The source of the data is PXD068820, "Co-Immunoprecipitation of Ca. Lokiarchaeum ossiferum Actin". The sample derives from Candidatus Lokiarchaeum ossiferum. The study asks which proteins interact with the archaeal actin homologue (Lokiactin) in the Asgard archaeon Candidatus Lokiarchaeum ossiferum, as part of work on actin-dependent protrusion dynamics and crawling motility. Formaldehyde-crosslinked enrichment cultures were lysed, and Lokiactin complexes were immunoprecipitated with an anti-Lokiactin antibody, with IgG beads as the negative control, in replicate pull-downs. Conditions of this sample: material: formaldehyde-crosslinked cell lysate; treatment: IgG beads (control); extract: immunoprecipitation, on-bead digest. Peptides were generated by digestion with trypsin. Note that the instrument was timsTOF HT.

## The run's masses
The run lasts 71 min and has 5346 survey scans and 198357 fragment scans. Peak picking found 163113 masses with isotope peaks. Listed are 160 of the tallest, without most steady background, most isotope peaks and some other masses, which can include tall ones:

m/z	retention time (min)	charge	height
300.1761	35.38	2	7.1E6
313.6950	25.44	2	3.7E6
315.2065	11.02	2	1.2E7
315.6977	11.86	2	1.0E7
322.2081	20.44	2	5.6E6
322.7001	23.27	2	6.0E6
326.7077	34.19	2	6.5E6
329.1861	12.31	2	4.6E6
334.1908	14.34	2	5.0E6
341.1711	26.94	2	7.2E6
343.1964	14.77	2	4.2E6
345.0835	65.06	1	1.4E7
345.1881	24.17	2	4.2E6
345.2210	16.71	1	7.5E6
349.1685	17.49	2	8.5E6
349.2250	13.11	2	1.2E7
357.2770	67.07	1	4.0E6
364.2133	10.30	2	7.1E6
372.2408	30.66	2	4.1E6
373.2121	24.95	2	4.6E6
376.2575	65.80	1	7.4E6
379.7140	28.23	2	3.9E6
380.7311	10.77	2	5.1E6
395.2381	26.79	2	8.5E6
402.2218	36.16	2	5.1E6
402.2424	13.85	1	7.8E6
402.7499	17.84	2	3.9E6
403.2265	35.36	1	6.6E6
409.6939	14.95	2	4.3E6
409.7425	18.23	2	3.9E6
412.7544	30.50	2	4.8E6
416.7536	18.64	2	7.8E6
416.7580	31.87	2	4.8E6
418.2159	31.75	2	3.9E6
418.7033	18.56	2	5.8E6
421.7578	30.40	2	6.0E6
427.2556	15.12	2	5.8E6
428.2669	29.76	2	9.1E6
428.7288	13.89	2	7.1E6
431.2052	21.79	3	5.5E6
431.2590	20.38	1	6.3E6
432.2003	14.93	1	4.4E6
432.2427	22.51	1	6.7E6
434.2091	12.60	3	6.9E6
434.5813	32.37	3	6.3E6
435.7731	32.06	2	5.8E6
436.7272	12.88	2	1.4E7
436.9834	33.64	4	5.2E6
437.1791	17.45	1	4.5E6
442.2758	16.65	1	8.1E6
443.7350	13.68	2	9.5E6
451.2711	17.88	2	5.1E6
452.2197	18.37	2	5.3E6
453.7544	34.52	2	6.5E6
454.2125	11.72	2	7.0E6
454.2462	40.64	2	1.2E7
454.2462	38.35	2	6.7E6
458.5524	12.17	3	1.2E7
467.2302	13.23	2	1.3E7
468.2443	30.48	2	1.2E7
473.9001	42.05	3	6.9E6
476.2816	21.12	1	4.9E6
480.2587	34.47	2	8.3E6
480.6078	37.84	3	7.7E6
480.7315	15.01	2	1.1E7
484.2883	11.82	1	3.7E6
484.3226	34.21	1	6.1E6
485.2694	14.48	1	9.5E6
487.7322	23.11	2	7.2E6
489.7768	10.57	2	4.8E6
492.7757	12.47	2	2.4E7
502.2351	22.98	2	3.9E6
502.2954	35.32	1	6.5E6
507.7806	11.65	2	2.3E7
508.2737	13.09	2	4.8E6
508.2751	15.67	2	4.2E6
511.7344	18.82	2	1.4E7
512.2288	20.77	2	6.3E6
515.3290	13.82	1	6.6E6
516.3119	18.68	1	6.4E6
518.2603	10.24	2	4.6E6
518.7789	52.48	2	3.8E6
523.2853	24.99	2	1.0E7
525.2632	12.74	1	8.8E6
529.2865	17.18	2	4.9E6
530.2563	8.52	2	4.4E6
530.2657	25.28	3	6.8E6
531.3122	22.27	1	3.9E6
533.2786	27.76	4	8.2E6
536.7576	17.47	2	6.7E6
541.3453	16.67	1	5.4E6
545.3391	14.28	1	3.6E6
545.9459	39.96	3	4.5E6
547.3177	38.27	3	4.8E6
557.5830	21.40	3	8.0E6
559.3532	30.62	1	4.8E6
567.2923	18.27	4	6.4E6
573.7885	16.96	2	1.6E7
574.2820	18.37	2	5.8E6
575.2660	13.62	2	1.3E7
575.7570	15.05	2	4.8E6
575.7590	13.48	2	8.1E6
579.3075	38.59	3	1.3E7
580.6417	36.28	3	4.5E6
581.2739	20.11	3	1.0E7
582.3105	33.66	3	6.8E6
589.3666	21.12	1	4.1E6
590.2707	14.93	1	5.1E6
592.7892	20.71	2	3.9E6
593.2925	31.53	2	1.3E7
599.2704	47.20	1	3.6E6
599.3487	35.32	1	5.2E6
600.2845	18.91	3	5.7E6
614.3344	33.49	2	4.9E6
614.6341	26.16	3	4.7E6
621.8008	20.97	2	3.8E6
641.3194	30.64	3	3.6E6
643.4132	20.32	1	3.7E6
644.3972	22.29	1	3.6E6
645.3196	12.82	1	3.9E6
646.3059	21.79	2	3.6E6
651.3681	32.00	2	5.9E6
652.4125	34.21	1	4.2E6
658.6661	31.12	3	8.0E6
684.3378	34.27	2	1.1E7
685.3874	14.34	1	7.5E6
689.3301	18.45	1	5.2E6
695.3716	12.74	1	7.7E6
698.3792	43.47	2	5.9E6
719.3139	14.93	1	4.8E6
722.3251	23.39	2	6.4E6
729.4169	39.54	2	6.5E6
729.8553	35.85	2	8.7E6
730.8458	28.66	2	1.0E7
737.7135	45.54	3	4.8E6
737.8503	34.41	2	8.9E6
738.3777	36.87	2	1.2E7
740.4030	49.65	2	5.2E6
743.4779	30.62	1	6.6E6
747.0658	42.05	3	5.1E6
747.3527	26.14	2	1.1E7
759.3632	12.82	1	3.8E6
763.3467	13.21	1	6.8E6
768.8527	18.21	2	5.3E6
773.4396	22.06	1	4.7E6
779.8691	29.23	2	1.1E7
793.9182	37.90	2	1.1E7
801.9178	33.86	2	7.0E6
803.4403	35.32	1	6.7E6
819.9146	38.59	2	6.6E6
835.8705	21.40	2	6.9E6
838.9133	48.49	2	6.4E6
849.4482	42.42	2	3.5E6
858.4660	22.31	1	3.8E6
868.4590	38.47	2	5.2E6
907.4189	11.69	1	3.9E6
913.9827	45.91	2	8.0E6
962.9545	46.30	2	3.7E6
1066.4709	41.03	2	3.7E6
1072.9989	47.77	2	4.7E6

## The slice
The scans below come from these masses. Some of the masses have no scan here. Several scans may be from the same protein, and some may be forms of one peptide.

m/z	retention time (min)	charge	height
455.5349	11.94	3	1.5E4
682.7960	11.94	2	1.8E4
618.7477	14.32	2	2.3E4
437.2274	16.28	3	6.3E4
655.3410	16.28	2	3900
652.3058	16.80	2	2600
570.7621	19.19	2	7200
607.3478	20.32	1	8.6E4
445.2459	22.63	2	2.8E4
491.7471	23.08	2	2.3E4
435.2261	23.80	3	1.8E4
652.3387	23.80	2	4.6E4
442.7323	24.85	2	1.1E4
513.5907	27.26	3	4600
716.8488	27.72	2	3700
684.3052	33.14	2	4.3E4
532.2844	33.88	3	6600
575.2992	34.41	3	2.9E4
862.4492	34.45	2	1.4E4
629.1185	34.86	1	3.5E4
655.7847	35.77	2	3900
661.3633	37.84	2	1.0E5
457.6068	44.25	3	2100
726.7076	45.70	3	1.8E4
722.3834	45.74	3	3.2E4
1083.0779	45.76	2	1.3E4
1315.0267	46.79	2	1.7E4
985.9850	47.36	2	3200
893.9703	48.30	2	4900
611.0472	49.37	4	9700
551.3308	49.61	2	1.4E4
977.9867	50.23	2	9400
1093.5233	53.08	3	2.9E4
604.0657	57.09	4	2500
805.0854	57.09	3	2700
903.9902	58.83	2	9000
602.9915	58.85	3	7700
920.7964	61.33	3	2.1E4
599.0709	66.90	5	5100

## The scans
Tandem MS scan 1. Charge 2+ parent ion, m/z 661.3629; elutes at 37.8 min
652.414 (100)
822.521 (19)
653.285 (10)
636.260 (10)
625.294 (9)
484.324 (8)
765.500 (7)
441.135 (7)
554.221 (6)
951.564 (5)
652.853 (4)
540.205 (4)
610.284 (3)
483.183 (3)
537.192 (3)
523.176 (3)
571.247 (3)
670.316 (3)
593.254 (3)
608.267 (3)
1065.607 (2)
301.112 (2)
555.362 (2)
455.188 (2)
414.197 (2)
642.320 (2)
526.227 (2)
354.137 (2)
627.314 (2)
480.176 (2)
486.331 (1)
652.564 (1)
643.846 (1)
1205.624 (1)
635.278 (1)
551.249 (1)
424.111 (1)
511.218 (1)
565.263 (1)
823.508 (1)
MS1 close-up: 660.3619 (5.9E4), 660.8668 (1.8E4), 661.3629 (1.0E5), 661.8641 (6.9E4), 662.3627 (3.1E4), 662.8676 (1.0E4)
Suggested sequence: NENLKILDFSK as its M+1 isotope
Confidence: weak, 55%
Alternative assignments: other (weak, 45%)
From: Knr4/Smi1-like domain-containing protein (NEF87_004487, A0ABY6I0U5), if the peptide is right
Identified fragments: none made

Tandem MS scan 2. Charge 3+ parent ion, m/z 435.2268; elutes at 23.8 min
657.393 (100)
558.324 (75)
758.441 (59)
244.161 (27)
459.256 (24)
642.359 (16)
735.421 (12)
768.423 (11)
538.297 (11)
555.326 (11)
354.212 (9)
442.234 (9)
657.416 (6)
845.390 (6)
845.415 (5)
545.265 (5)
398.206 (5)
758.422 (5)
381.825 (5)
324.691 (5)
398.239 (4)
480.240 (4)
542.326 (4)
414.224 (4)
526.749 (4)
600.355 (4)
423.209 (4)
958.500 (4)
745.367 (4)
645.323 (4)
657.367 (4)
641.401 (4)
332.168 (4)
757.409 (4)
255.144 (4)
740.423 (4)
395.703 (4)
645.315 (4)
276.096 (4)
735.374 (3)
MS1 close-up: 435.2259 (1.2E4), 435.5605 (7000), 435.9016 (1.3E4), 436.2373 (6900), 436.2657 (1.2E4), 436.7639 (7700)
Suggested sequence: TIMLTSTHSGAGK
Confidence: strong, 90%
Alternative assignments: none in contention
From: DRTGG domain-containing protein (NEF87_001704, A0ABY6HSH7)
Identified fragments: 423.209 -> y9²⁺, 459.256 -> b4, 545.265 -> y11²⁺, 845.415 -> y9, 958.500 -> y10

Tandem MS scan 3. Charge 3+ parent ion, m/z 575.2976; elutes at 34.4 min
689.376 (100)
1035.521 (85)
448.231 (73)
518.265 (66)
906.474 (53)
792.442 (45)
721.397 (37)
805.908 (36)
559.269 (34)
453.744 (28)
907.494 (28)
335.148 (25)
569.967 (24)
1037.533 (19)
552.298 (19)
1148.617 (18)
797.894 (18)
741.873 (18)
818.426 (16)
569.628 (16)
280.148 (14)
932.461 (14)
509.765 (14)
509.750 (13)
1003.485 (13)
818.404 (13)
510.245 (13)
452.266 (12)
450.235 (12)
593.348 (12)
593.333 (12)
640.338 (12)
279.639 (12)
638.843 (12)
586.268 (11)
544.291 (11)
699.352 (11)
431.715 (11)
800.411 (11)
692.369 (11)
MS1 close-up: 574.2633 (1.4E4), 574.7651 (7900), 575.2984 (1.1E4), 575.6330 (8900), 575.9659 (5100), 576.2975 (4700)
Suggested sequence: IQTHIQANEIQIC(+57.02)R
Confidence: very strong, 99%
Alternative assignments: none in contention
From: DRTGG domain-containing protein (NEF87_001704, A0ABY6HSH7)
Identified fragments: 335.148 -> y2, 448.231 -> y3, 453.744 -> b8²⁺, 509.750 -> b9-NH3²⁺, 518.265 -> b9²⁺, 559.269 -> y4-NH3, 569.628 -> precursor-NH3³⁺, 569.967 -> precursor-NH3³⁺ iso1, 593.348 -> b5, 638.843 -> b11²⁺, 689.376 -> y5, 721.397 -> b6, 741.873 -> y12²⁺, 792.442 -> b7, 800.411 -> y6-H2O, 805.908 -> y13²⁺, 818.426 -> y6, 906.474 -> b8, 932.461 -> y7, 1003.485 -> y8, 1035.521 -> b9, 1148.617 -> b10

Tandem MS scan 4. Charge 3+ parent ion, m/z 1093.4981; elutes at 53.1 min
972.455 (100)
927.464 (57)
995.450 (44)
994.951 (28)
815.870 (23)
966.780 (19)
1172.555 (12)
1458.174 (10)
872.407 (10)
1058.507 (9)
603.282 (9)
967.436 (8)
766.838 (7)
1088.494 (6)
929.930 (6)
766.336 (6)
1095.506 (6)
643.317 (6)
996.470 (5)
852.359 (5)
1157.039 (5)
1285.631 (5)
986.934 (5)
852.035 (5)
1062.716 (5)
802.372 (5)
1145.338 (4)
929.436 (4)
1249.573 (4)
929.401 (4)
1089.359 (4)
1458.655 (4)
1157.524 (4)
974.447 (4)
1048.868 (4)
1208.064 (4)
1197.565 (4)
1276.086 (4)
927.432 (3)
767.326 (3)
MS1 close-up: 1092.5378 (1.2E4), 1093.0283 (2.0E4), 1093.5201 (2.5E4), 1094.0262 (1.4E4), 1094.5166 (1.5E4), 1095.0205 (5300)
Suggested sequence: unassigned

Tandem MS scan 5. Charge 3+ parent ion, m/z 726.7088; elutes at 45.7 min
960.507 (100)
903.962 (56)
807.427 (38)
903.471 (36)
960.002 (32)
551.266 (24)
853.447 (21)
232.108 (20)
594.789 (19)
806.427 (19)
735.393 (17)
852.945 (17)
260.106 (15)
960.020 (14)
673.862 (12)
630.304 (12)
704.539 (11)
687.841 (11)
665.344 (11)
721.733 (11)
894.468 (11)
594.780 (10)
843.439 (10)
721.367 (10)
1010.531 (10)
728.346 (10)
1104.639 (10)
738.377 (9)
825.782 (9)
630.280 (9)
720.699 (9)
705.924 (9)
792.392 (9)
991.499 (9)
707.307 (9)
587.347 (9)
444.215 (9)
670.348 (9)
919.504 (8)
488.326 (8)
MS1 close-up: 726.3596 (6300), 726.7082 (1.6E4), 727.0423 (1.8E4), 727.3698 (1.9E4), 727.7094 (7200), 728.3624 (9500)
Suggested sequence: C(+57.02)VITGGDRTDIALAALDTSTK
Confidence: strong, 90%
Alternative assignments: none in contention
From: DRTGG domain-containing protein (NEF87_001704, A0ABY6HSH7)
Identified fragments: 232.108 -> a2, 260.106 -> b2, 551.266 -> y5, 594.789 -> b11²⁺, 630.304 -> b12²⁺, 720.699 -> precursor-H2O³⁺, 735.393 -> y7, 806.427 -> y8, 852.945 -> y17²⁺, 853.447 -> y17²⁺ iso1, 894.468 -> y18-H2O²⁺, 903.471 -> y18²⁺, 919.504 -> y9, 960.002 -> y19²⁺

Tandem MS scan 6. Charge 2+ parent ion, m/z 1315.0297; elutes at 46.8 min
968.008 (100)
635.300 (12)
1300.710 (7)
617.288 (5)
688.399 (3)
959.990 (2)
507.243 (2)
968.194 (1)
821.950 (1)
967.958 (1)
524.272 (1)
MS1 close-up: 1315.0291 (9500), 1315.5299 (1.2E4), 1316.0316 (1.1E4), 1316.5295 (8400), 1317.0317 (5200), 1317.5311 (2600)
Suggested sequence: unknown

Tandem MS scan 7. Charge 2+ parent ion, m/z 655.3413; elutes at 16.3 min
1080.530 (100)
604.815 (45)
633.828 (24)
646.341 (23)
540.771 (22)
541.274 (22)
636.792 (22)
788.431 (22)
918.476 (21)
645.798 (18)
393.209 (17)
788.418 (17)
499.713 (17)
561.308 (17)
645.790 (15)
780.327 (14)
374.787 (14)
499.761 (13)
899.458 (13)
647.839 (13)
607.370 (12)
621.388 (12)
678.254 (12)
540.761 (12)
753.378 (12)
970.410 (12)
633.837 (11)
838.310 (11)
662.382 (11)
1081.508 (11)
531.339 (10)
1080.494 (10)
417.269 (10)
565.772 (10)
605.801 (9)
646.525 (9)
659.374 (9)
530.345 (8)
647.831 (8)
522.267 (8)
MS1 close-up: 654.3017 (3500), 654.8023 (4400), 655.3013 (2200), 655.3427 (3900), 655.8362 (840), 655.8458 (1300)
Suggested sequence: TKYEEEINKR
Confidence: very strong, 99%
Alternative assignments: none in contention
Identified fragments: 393.209 -> b3, 530.345 -> y4, 540.771 -> y8²⁺, 541.274 -> y8²⁺ iso1, 604.815 -> y9²⁺, 646.341 -> precursor-H2O²⁺, 659.374 -> y5, 780.327 -> b6, 788.431 -> y6, 899.458 -> y7-H2O, 1080.530 -> y8

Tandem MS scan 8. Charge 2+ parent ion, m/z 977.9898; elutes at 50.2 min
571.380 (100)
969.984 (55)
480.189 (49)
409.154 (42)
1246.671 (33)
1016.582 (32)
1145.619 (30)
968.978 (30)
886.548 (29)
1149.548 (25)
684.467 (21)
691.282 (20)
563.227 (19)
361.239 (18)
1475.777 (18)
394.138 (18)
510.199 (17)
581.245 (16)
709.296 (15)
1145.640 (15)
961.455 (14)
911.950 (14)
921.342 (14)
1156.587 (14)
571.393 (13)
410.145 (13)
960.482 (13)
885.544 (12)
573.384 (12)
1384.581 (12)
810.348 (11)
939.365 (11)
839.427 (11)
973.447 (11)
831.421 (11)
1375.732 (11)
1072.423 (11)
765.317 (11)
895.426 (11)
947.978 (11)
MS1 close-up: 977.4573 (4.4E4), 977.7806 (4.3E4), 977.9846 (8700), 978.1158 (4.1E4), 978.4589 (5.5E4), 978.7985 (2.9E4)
Suggested sequence: NYMATQTEMSNLPLTIK
Confidence: very strong, 99%
Alternative assignments: none in contention
From: SDR family oxidoreductase (NEF87_001311, A0ABY6HND7)
Identified fragments: 361.239 -> y3, 409.154 -> b3, 480.189 -> b4, 563.227 -> b5-H2O, 571.380 -> y5, 581.245 -> b5, 684.467 -> y6, 691.282 -> b6-H2O, 709.296 -> b6, 810.348 -> b7, 839.427 -> y15²⁺, 885.544 -> y8, 911.950 -> y16-H2O²⁺, 968.978 -> precursor-H2O²⁺, 1016.582 -> y9, 1145.619 -> y10, 1246.671 -> y11, 1384.581 -> b12, 1475.777 -> y13

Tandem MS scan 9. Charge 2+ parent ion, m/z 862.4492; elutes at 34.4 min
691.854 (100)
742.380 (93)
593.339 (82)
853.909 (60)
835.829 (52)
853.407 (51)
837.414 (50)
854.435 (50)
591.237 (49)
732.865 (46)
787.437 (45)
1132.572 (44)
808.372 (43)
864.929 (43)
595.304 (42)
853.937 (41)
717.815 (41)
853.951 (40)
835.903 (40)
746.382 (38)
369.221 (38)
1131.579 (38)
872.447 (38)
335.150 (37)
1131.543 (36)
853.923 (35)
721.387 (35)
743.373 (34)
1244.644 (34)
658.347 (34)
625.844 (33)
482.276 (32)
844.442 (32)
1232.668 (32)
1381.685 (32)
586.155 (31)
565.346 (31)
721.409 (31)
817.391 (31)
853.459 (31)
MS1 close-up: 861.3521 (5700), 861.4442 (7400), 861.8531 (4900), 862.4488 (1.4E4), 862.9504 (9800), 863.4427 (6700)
The same neutral mass as scan 3, in a different charge state and at about the same time. Shared peaks include scan 3's b5, b6 and y2.
Suggested sequence: IQTHIQANEIQIC(+57.02)R
Confidence: strong, 90%
Alternative assignments: none in contention
From: DRTGG domain-containing protein (NEF87_001704, A0ABY6HSH7)
Identified fragments: 335.150 -> y2, 565.346 -> a5, 593.339 -> b5, 721.409 -> b6, 732.865 -> y12-H2O²⁺, 853.459 -> precursor-H2O²⁺, 853.937 -> precursor-NH3²⁺, 854.435 -> precursor-NH3²⁺ iso1, 1131.543 -> y9, 1131.579 -> b10-NH3, 1244.644 -> y10, 1381.685 -> y11

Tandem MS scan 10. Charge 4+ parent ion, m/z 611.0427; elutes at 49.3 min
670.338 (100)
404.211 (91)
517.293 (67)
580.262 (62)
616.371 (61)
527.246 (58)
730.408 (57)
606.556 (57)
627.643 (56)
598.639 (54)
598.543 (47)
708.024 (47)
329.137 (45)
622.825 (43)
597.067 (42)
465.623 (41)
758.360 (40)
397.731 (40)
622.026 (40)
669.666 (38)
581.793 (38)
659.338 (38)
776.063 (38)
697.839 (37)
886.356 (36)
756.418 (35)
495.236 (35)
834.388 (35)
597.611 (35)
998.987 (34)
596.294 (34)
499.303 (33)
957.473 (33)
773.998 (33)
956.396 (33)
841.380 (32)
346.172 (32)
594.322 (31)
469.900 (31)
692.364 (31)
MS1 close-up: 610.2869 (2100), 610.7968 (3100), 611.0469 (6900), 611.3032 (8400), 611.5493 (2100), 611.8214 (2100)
Suggested sequence: no reliable match

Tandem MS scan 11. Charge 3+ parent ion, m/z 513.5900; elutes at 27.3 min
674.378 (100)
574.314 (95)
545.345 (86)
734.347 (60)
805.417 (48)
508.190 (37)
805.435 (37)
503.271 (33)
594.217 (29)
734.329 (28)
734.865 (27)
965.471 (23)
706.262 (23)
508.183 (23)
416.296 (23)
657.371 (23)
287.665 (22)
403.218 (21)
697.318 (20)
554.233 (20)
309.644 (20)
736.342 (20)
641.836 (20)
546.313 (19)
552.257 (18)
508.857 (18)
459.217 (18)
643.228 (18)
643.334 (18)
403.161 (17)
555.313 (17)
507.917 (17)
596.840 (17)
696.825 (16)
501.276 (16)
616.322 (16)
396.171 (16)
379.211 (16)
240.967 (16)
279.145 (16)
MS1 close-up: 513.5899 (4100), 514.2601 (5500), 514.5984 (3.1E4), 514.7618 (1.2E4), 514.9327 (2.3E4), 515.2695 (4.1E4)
Suggested sequence: ARFQAC(+57.02)MEEIRK
Confidence: very strong, 99%
Alternative assignments: none in contention
From: 3-keto-5-aminohexanoate cleavage protein (NEF87_002601, A0ABY6HS27)
Identified fragments: 279.145 -> b5-NH3²⁺, 403.218 -> y6²⁺, 416.296 -> y3, 503.271 -> b4, 507.917 -> precursor-NH3³⁺, 545.345 -> y4, 546.313 -> a5, 574.314 -> b5, 674.378 -> y5, 696.825 -> b11²⁺, 734.347 -> b6, 805.417 -> y6, 965.471 -> y7

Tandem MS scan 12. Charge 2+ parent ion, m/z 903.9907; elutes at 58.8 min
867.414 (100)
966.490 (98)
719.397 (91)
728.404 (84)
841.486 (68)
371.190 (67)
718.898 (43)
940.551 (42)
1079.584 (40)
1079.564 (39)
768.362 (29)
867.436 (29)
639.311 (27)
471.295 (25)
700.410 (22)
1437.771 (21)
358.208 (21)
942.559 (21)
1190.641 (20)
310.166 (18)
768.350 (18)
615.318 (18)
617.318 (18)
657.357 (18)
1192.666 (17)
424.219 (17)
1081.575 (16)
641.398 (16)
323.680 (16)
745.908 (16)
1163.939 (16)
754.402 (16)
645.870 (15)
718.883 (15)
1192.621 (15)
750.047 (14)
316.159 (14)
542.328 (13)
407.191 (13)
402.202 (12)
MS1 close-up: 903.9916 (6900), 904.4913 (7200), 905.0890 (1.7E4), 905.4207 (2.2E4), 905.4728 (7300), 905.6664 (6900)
Suggested sequence: IGEAPFILVVESQNYK
Confidence: very strong, 99%
Alternative assignments: none in contention
From: 1-deoxy-D-xylulose-5-phosphate synthase (NEF87_004248, A0ABY6HWR4)
Identified fragments: 371.190 -> b4, 407.191 -> y3-NH3, 424.219 -> y3, 471.295 -> internal-PFIL, 615.318 -> b6, 639.311 -> y5, 718.898 -> y12²⁺, 728.404 -> b7, 745.908 -> y13-NH3²⁺, 754.402 -> y13²⁺, 768.350 -> y6, 841.486 -> b8, 867.414 -> y7, 940.551 -> b9, 966.490 -> y8, 1079.564 -> y9, 1192.666 -> y10

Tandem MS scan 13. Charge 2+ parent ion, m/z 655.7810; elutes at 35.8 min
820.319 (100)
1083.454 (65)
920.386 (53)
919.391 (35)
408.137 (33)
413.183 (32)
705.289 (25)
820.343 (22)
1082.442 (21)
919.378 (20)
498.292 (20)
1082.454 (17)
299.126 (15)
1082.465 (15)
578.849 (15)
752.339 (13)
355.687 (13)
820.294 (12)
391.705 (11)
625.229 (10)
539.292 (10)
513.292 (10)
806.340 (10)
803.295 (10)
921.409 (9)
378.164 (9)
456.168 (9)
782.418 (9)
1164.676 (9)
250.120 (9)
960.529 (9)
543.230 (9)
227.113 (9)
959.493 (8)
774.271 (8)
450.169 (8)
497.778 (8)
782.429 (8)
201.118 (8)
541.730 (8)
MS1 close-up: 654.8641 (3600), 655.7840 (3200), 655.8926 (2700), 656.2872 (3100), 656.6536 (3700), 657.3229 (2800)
Suggested sequence: EVYVDYEYCK
Confidence: very strong, 99%
Alternative assignments: none in contention
From: Ion-translocating oxidoreductase complex subunit B (NEF87_002420, A0ABY6HRK4)
Identified fragments: 250.120 -> y2, 378.164 -> internal-YVD, 413.183 -> y3, 541.730 -> y8²⁺, 705.289 -> y5, 803.295 -> y6-NH3, 820.319 -> y6, 919.391 -> y7, 1082.454 -> y8

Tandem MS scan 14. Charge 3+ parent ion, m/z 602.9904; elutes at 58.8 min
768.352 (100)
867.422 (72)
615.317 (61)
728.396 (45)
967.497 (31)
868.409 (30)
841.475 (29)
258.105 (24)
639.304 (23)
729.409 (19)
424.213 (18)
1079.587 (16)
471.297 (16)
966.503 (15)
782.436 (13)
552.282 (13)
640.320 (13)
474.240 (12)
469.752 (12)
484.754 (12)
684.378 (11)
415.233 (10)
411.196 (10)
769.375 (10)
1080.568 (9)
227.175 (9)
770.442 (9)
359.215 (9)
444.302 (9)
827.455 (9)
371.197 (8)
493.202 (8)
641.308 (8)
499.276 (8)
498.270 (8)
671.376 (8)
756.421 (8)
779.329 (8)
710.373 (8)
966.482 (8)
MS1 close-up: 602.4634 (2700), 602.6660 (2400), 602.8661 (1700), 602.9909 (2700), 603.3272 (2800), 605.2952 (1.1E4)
Same neutral mass as scan 12, in a different charge state and at about the same time. Shared peaks include scan 12's b7, b8, y3, y5, y6, y7, y8 and y9.
Suggested sequence: IGEAPFILVVESQNYK
Confidence: very strong, 99%
Alternative assignments: none in contention
From: 1-deoxy-D-xylulose-5-phosphate synthase (NEF87_004248, A0ABY6HWR4)
Identified fragments: 227.175 -> internal-IL, 371.197 -> b4, 424.213 -> y3, 471.297 -> internal-PFIL, 493.202 -> internal-SQNY, 552.282 -> y4, 615.317 -> b6, 639.304 -> y5, 710.373 -> y12-NH3²⁺, 728.396 -> b7, 768.352 -> y6, 841.475 -> b8, 867.422 -> y7, 966.482 -> y8, 1079.587 -> y9

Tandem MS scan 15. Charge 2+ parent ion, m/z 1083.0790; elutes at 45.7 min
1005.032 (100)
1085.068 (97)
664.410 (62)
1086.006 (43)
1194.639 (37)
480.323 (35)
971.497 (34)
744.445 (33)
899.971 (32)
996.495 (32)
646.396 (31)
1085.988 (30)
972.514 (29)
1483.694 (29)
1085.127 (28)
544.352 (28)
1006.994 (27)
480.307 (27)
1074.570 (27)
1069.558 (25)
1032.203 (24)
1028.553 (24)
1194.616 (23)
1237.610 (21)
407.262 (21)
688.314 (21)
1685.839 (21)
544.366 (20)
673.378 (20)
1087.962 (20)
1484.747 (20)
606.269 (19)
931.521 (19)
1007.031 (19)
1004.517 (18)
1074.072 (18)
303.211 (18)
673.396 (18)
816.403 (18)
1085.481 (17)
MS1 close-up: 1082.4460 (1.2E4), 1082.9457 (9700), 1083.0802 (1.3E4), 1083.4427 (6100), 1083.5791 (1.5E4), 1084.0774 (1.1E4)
Suggested sequence: GVPLLTTSSDTYSVAEQIRK
Confidence: strong, 90%
Alternative assignments: none in contention
From: DRTGG domain-containing protein (NEF87_001704, A0ABY6HSH7)
Identified fragments: 303.211 -> y2, 480.323 -> b5, 544.352 -> y4, 664.410 -> b7-H2O, 673.396 -> y5, 744.445 -> y6, 899.971 -> y16²⁺, 971.497 -> b10, 1005.032 -> y18²⁺, 1074.072 -> precursor-H2O²⁺, 1074.570 -> precursor-NH3²⁺, 1194.639 -> y10, 1685.839 -> y15

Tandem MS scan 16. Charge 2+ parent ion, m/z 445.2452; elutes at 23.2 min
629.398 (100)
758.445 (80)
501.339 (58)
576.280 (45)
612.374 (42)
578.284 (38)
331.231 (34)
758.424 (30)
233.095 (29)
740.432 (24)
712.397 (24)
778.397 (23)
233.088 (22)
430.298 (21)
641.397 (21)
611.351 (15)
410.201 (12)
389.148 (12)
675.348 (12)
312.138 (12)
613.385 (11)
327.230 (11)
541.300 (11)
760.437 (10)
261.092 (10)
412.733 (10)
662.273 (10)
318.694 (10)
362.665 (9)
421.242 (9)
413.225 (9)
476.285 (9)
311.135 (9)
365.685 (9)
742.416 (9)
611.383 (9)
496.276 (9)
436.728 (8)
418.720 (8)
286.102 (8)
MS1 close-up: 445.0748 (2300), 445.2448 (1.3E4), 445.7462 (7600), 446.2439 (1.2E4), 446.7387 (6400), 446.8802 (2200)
Suggested sequence: MEQAVLAK
Confidence: very strong, 99%
Alternative assignments: none in contention
From: Indolepyruvate oxidoreductase subunit IorA (NEF87_005012, A0ABY6I2C8)
Identified fragments: 233.095 -> a2, 261.092 -> b2, 331.231 -> y3, 389.148 -> b3, 430.298 -> y4, 436.728 -> precursor-NH3²⁺, 501.339 -> y5, 612.374 -> y6-NH3, 629.398 -> y6, 740.432 -> y7-H2O, 758.445 -> y7

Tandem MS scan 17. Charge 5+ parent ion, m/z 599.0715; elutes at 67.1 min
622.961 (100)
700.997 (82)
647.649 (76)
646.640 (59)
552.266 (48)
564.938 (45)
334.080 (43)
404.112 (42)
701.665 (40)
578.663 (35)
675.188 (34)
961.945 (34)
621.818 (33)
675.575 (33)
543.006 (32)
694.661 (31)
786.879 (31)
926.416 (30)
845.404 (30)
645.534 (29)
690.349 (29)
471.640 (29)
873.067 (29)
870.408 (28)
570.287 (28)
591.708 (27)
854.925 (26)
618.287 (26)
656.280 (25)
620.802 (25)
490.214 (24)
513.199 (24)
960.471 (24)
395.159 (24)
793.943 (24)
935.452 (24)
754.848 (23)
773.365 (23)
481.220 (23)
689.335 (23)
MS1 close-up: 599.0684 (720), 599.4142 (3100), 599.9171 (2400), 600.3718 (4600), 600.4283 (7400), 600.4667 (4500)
Suggested sequence: none found

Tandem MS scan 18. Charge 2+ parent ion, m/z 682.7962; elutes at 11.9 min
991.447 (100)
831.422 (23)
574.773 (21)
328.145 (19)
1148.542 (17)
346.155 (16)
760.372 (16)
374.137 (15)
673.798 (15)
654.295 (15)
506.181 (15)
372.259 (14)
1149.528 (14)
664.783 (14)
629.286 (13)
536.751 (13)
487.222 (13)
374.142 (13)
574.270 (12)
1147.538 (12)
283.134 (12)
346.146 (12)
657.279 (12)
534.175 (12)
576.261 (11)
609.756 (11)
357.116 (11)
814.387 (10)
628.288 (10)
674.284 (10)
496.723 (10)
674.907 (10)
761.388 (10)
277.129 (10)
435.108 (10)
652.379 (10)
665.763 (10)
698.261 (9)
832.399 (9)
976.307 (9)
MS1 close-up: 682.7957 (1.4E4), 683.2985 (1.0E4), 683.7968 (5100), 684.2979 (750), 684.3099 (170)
Suggested sequence: GC(+57.02)GVC(+57.02)ANNC(+57.02)PKK
Confidence: very strong, 99%
Alternative assignments: none in contention
From: Ion-translocating oxidoreductase complex subunit B (NEF87_002420, A0ABY6HRK4)
Identified fragments: 346.155 -> a4, 372.259 -> y3, 374.142 -> b4, 534.175 -> b5, 574.270 -> y10²⁺, 609.756 -> b11²⁺, 654.295 -> y11²⁺, 673.798 -> precursor-H2O²⁺, 674.284 -> precursor-NH3²⁺, 760.372 -> y6, 814.387 -> y7-NH3, 831.422 -> y7, 976.307 -> b9-NH3, 991.447 -> y8, 1147.538 -> y10, 1148.542 -> y10 iso1

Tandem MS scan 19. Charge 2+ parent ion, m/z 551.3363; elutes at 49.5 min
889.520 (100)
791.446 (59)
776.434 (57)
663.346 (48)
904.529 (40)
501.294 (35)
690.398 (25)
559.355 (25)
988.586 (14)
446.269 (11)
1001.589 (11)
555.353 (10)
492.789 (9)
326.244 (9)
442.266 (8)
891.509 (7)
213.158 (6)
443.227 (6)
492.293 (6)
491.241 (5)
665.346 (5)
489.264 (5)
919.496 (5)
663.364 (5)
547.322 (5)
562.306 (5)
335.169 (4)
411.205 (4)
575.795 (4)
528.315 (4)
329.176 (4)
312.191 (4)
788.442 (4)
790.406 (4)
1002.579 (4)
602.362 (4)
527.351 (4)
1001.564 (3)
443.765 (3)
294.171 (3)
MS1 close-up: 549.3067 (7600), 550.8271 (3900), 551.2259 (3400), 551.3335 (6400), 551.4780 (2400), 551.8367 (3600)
Suggested sequence: IVIITNIMGK
Confidence: very strong, 99%
Alternative assignments: none in contention
From: SDR family oxidoreductase (NEF87_001311, A0ABY6HND7)
Identified fragments: 213.158 -> b2, 326.244 -> b3, 335.169 -> y3, 442.266 -> internal-IITN, 562.306 -> y5, 663.346 -> y6, 776.434 -> y7, 889.520 -> y8, 988.586 -> y9
Probable second peptide in the scan: VPLTMLISAR, charge 2, m/z 550.83; its peaks: 446.269 -> y4, 559.355 -> y5, 690.398 -> y6, 791.446 -> y7, 904.529 -> y8, 1001.589 -> y9

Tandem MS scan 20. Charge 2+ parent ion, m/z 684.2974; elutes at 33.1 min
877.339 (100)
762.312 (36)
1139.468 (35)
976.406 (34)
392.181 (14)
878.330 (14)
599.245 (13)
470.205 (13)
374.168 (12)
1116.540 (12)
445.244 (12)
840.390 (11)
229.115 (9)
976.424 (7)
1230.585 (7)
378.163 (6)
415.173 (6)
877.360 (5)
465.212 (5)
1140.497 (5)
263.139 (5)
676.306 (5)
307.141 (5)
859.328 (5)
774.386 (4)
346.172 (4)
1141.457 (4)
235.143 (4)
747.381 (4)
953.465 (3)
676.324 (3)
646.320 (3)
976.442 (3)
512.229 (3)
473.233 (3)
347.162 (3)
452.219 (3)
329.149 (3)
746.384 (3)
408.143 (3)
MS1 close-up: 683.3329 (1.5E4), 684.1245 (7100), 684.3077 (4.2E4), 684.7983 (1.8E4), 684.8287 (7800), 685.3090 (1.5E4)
Compared with scan 13, this peptide measures about 57.03 Da heavier. Moved by the same mass: that scan's y3 to 470.205, y5 to 762.312, y6 to 877.339, y7 to 976.406, y8 to 1139.468.
Suggested sequence: EVYVDYEYC(+57.02)K
Confidence: very strong, 99%
Alternative assignments: none in contention
From: Ion-translocating oxidoreductase complex subunit B (NEF87_002420, A0ABY6HRK4)
Identified fragments: 229.115 -> b2, 235.143 -> internal-VY-CO, 263.139 -> internal-VY, 307.141 -> y2, 374.168 -> b3-H2O, 378.163 -> internal-YVD, 392.181 -> b3, 470.205 -> y3, 473.233 -> b4-H2O, 599.245 -> y4, 762.312 -> y5, 859.328 -> y6-H2O, 877.339 -> y6, 976.406 -> y7, 1139.468 -> y8

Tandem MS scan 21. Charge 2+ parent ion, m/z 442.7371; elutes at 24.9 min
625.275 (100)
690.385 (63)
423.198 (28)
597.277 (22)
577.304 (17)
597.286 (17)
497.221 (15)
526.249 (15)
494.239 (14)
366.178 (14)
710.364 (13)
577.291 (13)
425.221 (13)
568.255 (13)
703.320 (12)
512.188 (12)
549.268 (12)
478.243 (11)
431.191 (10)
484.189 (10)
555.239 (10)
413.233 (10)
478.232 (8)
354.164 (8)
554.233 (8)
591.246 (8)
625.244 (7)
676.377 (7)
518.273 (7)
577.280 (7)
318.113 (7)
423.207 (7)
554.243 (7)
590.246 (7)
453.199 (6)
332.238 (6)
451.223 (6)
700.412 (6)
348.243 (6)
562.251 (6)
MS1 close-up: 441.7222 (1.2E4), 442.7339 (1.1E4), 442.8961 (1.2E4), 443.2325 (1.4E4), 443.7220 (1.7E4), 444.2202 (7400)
Suggested sequence: GHIDMAIK
Confidence: very strong, 99%
Alternative assignments: none in contention
From: 3-keto-5-aminohexanoate cleavage protein (NEF87_002601, A0ABY6HS27)
Identified fragments: 318.113 -> internal-DMA, 366.178 -> internal-HID, 423.198 -> b4, 497.221 -> internal-HIDM, 554.243 -> b5, 577.304 -> y5, 597.277 -> a6, 625.275 -> b6, 690.385 -> y6

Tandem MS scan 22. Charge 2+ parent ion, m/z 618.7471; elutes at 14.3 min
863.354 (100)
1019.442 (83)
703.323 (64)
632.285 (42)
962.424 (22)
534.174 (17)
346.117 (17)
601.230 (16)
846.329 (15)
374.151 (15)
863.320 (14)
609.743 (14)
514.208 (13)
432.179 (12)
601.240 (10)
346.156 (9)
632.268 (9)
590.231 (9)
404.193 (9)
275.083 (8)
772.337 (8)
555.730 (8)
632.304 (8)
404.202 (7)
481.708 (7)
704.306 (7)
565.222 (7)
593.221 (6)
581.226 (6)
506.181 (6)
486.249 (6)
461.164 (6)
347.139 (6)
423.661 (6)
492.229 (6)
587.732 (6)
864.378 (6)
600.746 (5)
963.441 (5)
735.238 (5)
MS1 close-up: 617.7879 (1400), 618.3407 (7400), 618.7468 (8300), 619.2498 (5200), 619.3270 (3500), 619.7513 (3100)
Relative to scan 18, this peptide measures about 128.10 Da lighter. Recurring here: that scan's b4 and b5. Shifted by that mass, divided by the ion's charge: that scan's y6 to 632.285 (y5 here), y7 to 703.323 (y6 here), y8 to 863.354 (y7 here), y10 to 1019.442 (y9 here), y11²⁺ to 590.231 (y10²⁺ here).
Suggested sequence: GC(+57.02)GVC(+57.02)ANNC(+57.02)PK
Confidence: very strong, 99%
Alternative assignments: none in contention
From: Ion-translocating oxidoreductase complex subunit B (NEF87_002420, A0ABY6HRK4)
Identified fragments: 275.083 -> b3, 346.117 -> internal-C(+57.02)AN, 346.156 -> a4, 374.151 -> b4, 404.193 -> y3, 423.661 -> y7-NH3²⁺, 432.179 -> y7²⁺, 481.708 -> y8²⁺, 534.174 -> b5, 590.231 -> y10²⁺, 609.743 -> precursor-H2O²⁺, 632.285 -> y5, 703.323 -> y6, 846.329 -> y7-NH3, 863.354 -> y7, 962.424 -> y8, 1019.442 -> y9

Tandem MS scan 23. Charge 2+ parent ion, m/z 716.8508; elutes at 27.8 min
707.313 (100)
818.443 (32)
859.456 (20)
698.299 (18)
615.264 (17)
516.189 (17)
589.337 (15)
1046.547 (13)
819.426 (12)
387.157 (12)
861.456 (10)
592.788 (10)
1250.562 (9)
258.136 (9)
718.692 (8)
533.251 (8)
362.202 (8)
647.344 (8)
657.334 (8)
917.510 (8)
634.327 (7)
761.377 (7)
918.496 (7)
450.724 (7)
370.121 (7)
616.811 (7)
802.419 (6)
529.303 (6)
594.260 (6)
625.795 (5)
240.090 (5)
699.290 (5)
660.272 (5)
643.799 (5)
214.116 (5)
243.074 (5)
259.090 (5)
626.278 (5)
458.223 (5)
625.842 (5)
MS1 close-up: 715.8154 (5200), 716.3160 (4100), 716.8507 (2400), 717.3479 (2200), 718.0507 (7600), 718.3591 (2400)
Suggested sequence: (+42.01)-SQEEVTQINSQK
Confidence: strong, 90%
Alternative assignments: none in contention
From: Chromosome partition protein Smc (NEF87_003143, A0ABY6HTL7)
Identified fragments: 362.202 -> y3, 370.121 -> b3-NH3, 387.157 -> b3, 458.223 -> internal-EVTQ, 516.189 -> b4, 589.337 -> y5, 615.264 -> b5, 698.299 -> b6-H2O, 699.290 -> b6-NH3, 818.443 -> y7, 917.510 -> y8, 1046.547 -> y9

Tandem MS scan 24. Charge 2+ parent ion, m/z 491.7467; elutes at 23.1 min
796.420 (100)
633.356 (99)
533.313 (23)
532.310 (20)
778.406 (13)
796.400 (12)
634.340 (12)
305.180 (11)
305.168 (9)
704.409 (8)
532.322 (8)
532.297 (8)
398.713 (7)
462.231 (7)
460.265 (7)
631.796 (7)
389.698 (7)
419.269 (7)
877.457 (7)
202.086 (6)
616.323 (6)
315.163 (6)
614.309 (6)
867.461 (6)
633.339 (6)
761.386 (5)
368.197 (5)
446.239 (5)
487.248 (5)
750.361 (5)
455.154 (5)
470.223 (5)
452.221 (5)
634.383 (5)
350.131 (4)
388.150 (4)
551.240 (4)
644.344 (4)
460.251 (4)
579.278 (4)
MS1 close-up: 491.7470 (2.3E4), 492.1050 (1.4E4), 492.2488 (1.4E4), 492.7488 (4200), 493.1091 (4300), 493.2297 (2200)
Suggested sequence: DAYTNISAK
Confidence: very strong, 99%
Alternative assignments: none in contention
From: DRTGG domain-containing protein (NEF87_001704, A0ABY6HSH7)
Identified fragments: 305.180 -> y3, 350.131 -> b3, 398.713 -> y7²⁺, 532.310 -> y5, 616.323 -> y6-NH3, 633.356 -> y6, 778.406 -> y7-H2O, 796.420 -> y7, 867.461 -> y8

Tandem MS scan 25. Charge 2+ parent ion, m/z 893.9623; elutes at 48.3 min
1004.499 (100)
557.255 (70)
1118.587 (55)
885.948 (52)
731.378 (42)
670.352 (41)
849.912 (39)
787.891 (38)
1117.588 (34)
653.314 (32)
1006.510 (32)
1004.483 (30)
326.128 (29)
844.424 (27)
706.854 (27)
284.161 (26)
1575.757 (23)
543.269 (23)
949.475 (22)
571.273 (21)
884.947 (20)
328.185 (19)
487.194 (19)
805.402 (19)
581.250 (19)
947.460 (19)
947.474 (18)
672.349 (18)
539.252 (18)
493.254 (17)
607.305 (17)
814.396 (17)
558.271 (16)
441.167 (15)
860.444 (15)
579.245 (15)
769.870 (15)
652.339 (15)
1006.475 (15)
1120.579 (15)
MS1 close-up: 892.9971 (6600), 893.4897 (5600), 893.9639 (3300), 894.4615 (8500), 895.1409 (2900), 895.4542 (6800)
Suggested sequence: VIDNDLLGSC(+57.02)GLHFVK
Confidence: very strong, 99%
Alternative assignments: none in contention
From: 1-deoxy-D-xylulose-5-phosphate synthase (NEF87_004248, A0ABY6HWR4)
Identified fragments: 328.185 -> b3, 539.252 -> b5-H2O, 557.255 -> b5, 652.339 -> b6-H2O, 653.314 -> b6-NH3, 670.352 -> b6, 787.891 -> y14²⁺, 844.424 -> y15²⁺, 860.444 -> y7, 884.947 -> precursor-H2O²⁺, 947.474 -> y8, 1004.499 -> y9, 1117.588 -> y10

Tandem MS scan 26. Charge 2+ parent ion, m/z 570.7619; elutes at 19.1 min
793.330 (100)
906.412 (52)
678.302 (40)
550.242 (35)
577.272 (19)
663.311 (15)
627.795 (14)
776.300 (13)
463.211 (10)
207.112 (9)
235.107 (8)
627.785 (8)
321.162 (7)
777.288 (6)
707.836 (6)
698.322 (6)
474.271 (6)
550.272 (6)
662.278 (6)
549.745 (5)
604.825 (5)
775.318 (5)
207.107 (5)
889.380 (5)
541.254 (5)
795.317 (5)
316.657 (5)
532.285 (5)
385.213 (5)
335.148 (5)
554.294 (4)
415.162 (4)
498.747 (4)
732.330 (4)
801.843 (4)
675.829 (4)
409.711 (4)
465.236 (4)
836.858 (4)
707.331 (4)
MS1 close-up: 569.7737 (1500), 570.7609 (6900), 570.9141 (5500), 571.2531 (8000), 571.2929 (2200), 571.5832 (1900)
Suggested sequence: AYIDQSQC(+57.02)R
Confidence: very strong, 99%
Alternative assignments: none in contention
From: Indolepyruvate oxidoreductase subunit IorA (NEF87_005012, A0ABY6I2C8)
Identified fragments: 207.112 -> a2, 235.107 -> b2, 335.148 -> y2, 463.211 -> b4, 550.242 -> y4, 678.302 -> b6, 775.318 -> y6-H2O, 776.300 -> y6-NH3, 793.330 -> y6, 889.380 -> y7-NH3, 906.412 -> y7

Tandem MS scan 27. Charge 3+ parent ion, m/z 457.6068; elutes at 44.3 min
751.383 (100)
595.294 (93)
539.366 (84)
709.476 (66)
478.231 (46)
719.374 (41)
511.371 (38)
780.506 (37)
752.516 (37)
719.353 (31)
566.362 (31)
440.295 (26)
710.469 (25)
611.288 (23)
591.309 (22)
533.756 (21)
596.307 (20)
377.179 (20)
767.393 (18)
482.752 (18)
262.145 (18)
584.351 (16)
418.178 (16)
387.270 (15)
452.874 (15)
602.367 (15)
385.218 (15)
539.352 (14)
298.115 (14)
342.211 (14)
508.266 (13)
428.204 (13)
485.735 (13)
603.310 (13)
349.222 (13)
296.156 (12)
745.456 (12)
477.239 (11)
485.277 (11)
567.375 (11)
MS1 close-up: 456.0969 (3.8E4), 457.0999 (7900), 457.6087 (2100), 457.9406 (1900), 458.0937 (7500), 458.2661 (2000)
Suggested sequence: RGIIVIGALTN(+0.98)SR
Confidence: very strong, 98%
Alternative assignments: none in contention
From: DRTGG domain-containing protein (NEF87_001704, A0ABY6HSH7)
Identified fragments: 296.156 -> y5²⁺, 377.179 -> y3, 440.295 -> b4, 478.231 -> y4, 511.371 -> a5, 539.366 -> b5, 591.309 -> y5, 709.476 -> b7, 719.374 -> y7, 752.516 -> a8, 780.506 -> b8

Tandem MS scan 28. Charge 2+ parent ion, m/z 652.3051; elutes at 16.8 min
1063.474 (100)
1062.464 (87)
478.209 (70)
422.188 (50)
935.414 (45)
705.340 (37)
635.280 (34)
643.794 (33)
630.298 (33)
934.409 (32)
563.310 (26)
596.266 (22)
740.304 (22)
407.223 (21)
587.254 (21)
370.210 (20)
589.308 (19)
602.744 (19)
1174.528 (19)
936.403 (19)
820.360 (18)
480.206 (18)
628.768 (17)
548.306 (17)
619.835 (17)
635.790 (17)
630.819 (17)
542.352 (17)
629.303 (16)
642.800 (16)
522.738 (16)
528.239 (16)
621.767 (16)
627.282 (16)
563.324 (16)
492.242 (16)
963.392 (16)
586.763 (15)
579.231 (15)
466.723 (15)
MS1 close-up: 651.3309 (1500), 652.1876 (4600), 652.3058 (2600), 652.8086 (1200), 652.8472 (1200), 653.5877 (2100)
Suggested sequence: LQQNDNIGC(+57.02)NK
Confidence: very strong, 99%
Alternative assignments: none in contention
From: Knr4/Smi1-like domain-containing protein (NEF87_004487, A0ABY6I0U5)
Identified fragments: 370.210 -> b3, 478.209 -> y4, 522.738 -> y9-H2O²⁺, 586.763 -> y10-H2O²⁺, 587.254 -> y10-NH3²⁺, 643.794 -> precursor-NH3²⁺, 705.340 -> y6, 820.360 -> y7, 934.409 -> y8, 1062.464 -> y9, 1063.474 -> y9 iso1

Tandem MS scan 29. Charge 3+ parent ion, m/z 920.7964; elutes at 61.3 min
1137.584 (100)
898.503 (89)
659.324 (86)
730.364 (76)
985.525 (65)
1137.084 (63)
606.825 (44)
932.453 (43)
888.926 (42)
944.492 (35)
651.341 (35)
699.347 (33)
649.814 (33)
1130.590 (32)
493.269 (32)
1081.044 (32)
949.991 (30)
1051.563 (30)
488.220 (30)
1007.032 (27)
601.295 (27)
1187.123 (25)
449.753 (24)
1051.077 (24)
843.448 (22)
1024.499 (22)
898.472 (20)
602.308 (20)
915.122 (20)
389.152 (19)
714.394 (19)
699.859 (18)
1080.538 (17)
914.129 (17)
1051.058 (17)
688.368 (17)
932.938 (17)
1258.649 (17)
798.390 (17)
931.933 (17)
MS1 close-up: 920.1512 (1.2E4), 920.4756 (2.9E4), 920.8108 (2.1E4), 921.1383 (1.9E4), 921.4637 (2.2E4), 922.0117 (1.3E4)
Suggested sequence: C(+57.02)DLVLIEGNHFVSQYSPIGLDDLR
Confidence: strong, 90%
Alternative assignments: none in contention
From: DRTGG domain-containing protein (NEF87_001704, A0ABY6HSH7)
Identified fragments: 389.152 -> b3, 449.753 -> y8²⁺, 488.220 -> b4, 493.269 -> y9²⁺, 601.295 -> b5, 649.814 -> b11²⁺, 688.368 -> y6, 699.347 -> b12²⁺, 714.394 -> b6, 798.390 -> b14-NH3²⁺, 898.503 -> y8, 915.122 -> precursor-NH3³⁺, 931.933 -> b16²⁺, 985.525 -> y9, 1080.538 -> y19²⁺, 1081.044 -> y19²⁺ iso1, 1130.590 -> y10-H2O, 1137.084 -> y20²⁺, 1137.584 -> y20²⁺ iso1, 1258.649 -> y11-H2O

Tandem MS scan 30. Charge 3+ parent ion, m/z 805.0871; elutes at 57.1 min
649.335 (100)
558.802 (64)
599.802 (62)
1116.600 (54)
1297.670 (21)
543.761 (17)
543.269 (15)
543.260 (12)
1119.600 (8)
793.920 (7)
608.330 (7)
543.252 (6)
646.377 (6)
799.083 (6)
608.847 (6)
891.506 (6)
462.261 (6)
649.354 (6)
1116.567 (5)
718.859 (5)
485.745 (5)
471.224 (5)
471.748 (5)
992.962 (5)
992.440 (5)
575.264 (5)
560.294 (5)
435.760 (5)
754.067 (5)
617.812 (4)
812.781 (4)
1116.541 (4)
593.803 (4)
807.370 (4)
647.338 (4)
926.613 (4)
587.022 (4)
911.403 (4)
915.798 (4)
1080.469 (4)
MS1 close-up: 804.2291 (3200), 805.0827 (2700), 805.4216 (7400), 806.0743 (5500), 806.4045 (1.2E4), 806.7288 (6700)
Suggested sequence: RLGGHTGGAYDIVPEMLIADSLK
Confidence: strong, 90%
Alternative assignments: none in contention
From: 1-deoxy-D-xylulose-5-phosphate synthase (NEF87_004248, A0ABY6HWR4)
Identified fragments: 471.224 -> internal-PEML, 485.745 -> b10²⁺, 543.260 -> b11²⁺, 558.802 -> y10²⁺, 599.802 -> b12²⁺, 608.330 -> y11²⁺, 646.377 -> y6, 649.335 -> b13²⁺, 799.083 -> precursor-H2O³⁺, 1116.600 -> y10, 1297.670 -> b13

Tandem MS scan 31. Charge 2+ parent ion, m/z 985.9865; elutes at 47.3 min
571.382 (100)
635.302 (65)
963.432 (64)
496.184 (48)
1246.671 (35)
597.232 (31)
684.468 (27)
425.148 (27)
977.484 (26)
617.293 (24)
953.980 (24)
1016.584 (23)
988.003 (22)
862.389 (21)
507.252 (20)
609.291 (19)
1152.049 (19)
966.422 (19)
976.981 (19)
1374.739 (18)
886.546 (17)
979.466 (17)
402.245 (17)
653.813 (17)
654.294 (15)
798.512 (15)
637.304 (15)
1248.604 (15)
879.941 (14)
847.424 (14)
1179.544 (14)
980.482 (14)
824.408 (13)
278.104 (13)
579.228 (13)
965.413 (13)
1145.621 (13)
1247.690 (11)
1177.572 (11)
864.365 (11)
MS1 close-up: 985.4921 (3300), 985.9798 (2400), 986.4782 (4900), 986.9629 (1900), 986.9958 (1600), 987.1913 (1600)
Compared with scan 8, this peptide measures about 15.99 Da heavier. Recurring here: that scan's y5, y6, y9, y10 and y11. Shifted by that mass, divided by the ion's charge: that scan's b3 to 425.148, b4 to 496.184, b5 to 597.232, y15²⁺ to 847.424.
Suggested sequence: NYM(+15.99)ATQTEMSNLPLTIK
Confidence: very strong, 99%
Alternative assignments: none in contention
From: SDR family oxidoreductase (NEF87_001311, A0ABY6HND7)
Identified fragments: 425.148 -> b3, 496.184 -> b4, 571.382 -> y5, 579.228 -> b5-H2O, 597.232 -> b5, 684.468 -> y6, 798.512 -> y7, 847.424 -> y15²⁺, 953.980 -> precursor-CH4SO²⁺, 976.981 -> precursor-H2O²⁺, 977.484 -> precursor-NH3²⁺, 1016.584 -> y9, 1145.621 -> y10, 1246.671 -> y11, 1374.739 -> y12

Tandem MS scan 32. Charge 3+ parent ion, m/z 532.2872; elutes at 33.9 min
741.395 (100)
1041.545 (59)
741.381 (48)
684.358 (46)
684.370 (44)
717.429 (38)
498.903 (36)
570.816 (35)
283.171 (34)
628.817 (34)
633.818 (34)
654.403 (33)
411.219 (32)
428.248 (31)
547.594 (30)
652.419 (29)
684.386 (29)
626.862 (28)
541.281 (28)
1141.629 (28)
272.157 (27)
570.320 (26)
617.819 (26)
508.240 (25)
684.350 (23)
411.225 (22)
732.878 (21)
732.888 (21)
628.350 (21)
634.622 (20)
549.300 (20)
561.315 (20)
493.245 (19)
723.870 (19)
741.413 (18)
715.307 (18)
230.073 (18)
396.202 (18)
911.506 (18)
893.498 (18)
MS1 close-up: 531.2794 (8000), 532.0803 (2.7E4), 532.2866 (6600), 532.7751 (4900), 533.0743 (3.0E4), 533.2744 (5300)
Suggested sequence: INDIVEGHTVQITR
Confidence: very strong, 99%
Alternative assignments: none in contention
From: Replication factor A (NEF87_002666, A0ABY6HUW6)
Identified fragments: 561.315 -> y10-H2O²⁺, 570.320 -> y10²⁺, 570.816 -> y10²⁺ iso1, 626.862 -> y11²⁺, 684.358 -> b6, 684.370 -> y12²⁺, 717.429 -> y6, 732.878 -> y13-NH3²⁺, 741.381 -> b7, 741.395 -> y13²⁺, 893.498 -> y8-H2O, 911.506 -> y8

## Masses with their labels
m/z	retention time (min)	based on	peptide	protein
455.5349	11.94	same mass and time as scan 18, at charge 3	GC(+57.02)GVC(+57.02)ANNC(+57.02)PKK	Ion-translocating oxidoreductase complex subunit B (A0ABY6HRK4)
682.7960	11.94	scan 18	GC(+57.02)GVC(+57.02)ANNC(+57.02)PKK	Ion-translocating oxidoreductase complex subunit B (A0ABY6HRK4)
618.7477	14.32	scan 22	GC(+57.02)GVC(+57.02)ANNC(+57.02)PK	Ion-translocating oxidoreductase complex subunit B (A0ABY6HRK4)
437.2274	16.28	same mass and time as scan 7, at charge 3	TKYEEEINKR	-
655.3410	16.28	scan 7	TKYEEEINKR	-
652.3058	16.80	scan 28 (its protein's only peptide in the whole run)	LQQNDNIGC(+57.02)NK	Knr4/Smi1-like domain-containing protein (A0ABY6I0U5) (rests on one peptide)
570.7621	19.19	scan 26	AYIDQSQC(+57.02)R	Indolepyruvate oxidoreductase subunit IorA (A0ABY6I2C8)
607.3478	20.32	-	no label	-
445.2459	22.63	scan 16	MEQAVLAK	Indolepyruvate oxidoreductase subunit IorA (A0ABY6I2C8)
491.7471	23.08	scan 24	DAYTNISAK	DRTGG domain-containing protein (A0ABY6HSH7)
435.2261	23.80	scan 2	TIMLTSTHSGAGK	DRTGG domain-containing protein (A0ABY6HSH7)
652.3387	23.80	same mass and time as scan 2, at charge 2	TIMLTSTHSGAGK	DRTGG domain-containing protein (A0ABY6HSH7)
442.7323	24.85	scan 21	GHIDMAIK	3-keto-5-aminohexanoate cleavage protein (A0ABY6HS27)
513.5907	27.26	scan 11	ARFQAC(+57.02)MEEIRK	3-keto-5-aminohexanoate cleavage protein (A0ABY6HS27)
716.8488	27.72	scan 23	(+42.01)-SQEEVTQINSQK	Chromosome partition protein Smc (A0ABY6HTL7)
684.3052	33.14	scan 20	EVYVDYEYC(+57.02)K	Ion-translocating oxidoreductase complex subunit B (A0ABY6HRK4)
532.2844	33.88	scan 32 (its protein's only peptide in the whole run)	INDIVEGHTVQITR	Replication factor A (A0ABY6HUW6) (rests on one peptide)
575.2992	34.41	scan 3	IQTHIQANEIQIC(+57.02)R	DRTGG domain-containing protein (A0ABY6HSH7)
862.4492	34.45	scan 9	IQTHIQANEIQIC(+57.02)R	DRTGG domain-containing protein (A0ABY6HSH7)
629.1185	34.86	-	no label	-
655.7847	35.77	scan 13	EVYVDYEYCK	Ion-translocating oxidoreductase complex subunit B (A0ABY6HRK4)
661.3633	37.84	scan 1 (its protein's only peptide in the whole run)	NENLKILDFSK as its M+1 isotope (uncertain)	Knr4/Smi1-like domain-containing protein (A0ABY6I0U5), if the peptide is right (rests on one peptide)
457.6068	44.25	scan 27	RGIIVIGALTN(+0.98)SR	DRTGG domain-containing protein (A0ABY6HSH7)
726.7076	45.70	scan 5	C(+57.02)VITGGDRTDIALAALDTSTK	DRTGG domain-containing protein (A0ABY6HSH7)
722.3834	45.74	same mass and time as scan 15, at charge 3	GVPLLTTSSDTYSVAEQIRK	DRTGG domain-containing protein (A0ABY6HSH7)
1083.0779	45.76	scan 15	GVPLLTTSSDTYSVAEQIRK	DRTGG domain-containing protein (A0ABY6HSH7)
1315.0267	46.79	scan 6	no label	-
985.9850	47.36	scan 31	NYM(+15.99)ATQTEMSNLPLTIK	SDR family oxidoreductase (A0ABY6HND7)
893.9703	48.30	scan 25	VIDNDLLGSC(+57.02)GLHFVK	1-deoxy-D-xylulose-5-phosphate synthase (A0ABY6HWR4)
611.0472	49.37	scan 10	no label	-
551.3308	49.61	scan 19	IVIITNIMGK	SDR family oxidoreductase (A0ABY6HND7)
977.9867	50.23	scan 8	NYMATQTEMSNLPLTIK	SDR family oxidoreductase (A0ABY6HND7)
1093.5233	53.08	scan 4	no label	-
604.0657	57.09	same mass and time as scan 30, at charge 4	RLGGHTGGAYDIVPEMLIADSLK	1-deoxy-D-xylulose-5-phosphate synthase (A0ABY6HWR4)
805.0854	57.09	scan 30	RLGGHTGGAYDIVPEMLIADSLK	1-deoxy-D-xylulose-5-phosphate synthase (A0ABY6HWR4)
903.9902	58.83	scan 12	IGEAPFILVVESQNYK	1-deoxy-D-xylulose-5-phosphate synthase (A0ABY6HWR4)
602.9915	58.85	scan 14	IGEAPFILVVESQNYK	1-deoxy-D-xylulose-5-phosphate synthase (A0ABY6HWR4)
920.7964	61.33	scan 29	C(+57.02)DLVLIEGNHFVSQYSPIGLDDLR	DRTGG domain-containing protein (A0ABY6HSH7)
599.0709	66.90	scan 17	no label	-

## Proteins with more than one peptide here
- Scans 2, 3, 5, 9, 15, 24, 27 and 29: 7 peptides of DRTGG domain-containing protein (NEF87_001704, A0ABY6HSH7). These scans cover residues 4-16, 100-132, 197-209, 264-284 and 306-339 of its 352 residues.
- Scans 8, 19 and 31: 2 peptides of SDR family oxidoreductase (NEF87_001311, A0ABY6HND7). These scans cover residues 170-179 and 235-251 of its 285 residues.
- Scans 11 and 21: 2 peptides of 3-keto-5-aminohexanoate cleavage protein (NEF87_002601, A0ABY6HS27). These scans cover residues 61-72 and 149-156 of its 273 residues.
- Scans 12, 14, 25 and 30: 3 peptides of 1-deoxy-D-xylulose-5-phosphate synthase (NEF87_004248, A0ABY6HWR4). These scans cover residues 56-78, 345-360 and 567-582 of its 655 residues.
- Scans 13, 18, 20 and 22: 3 peptides of Ion-translocating oxidoreductase complex subunit B (NEF87_002420, A0ABY6HRK4). These scans cover residues 82-103 of its 112 residues.
- Scans 16 and 26: 2 peptides of Indolepyruvate oxidoreductase subunit IorA (NEF87_005012, A0ABY6I2C8). These scans cover residues 542-549 and 609-617 of its 636 residues.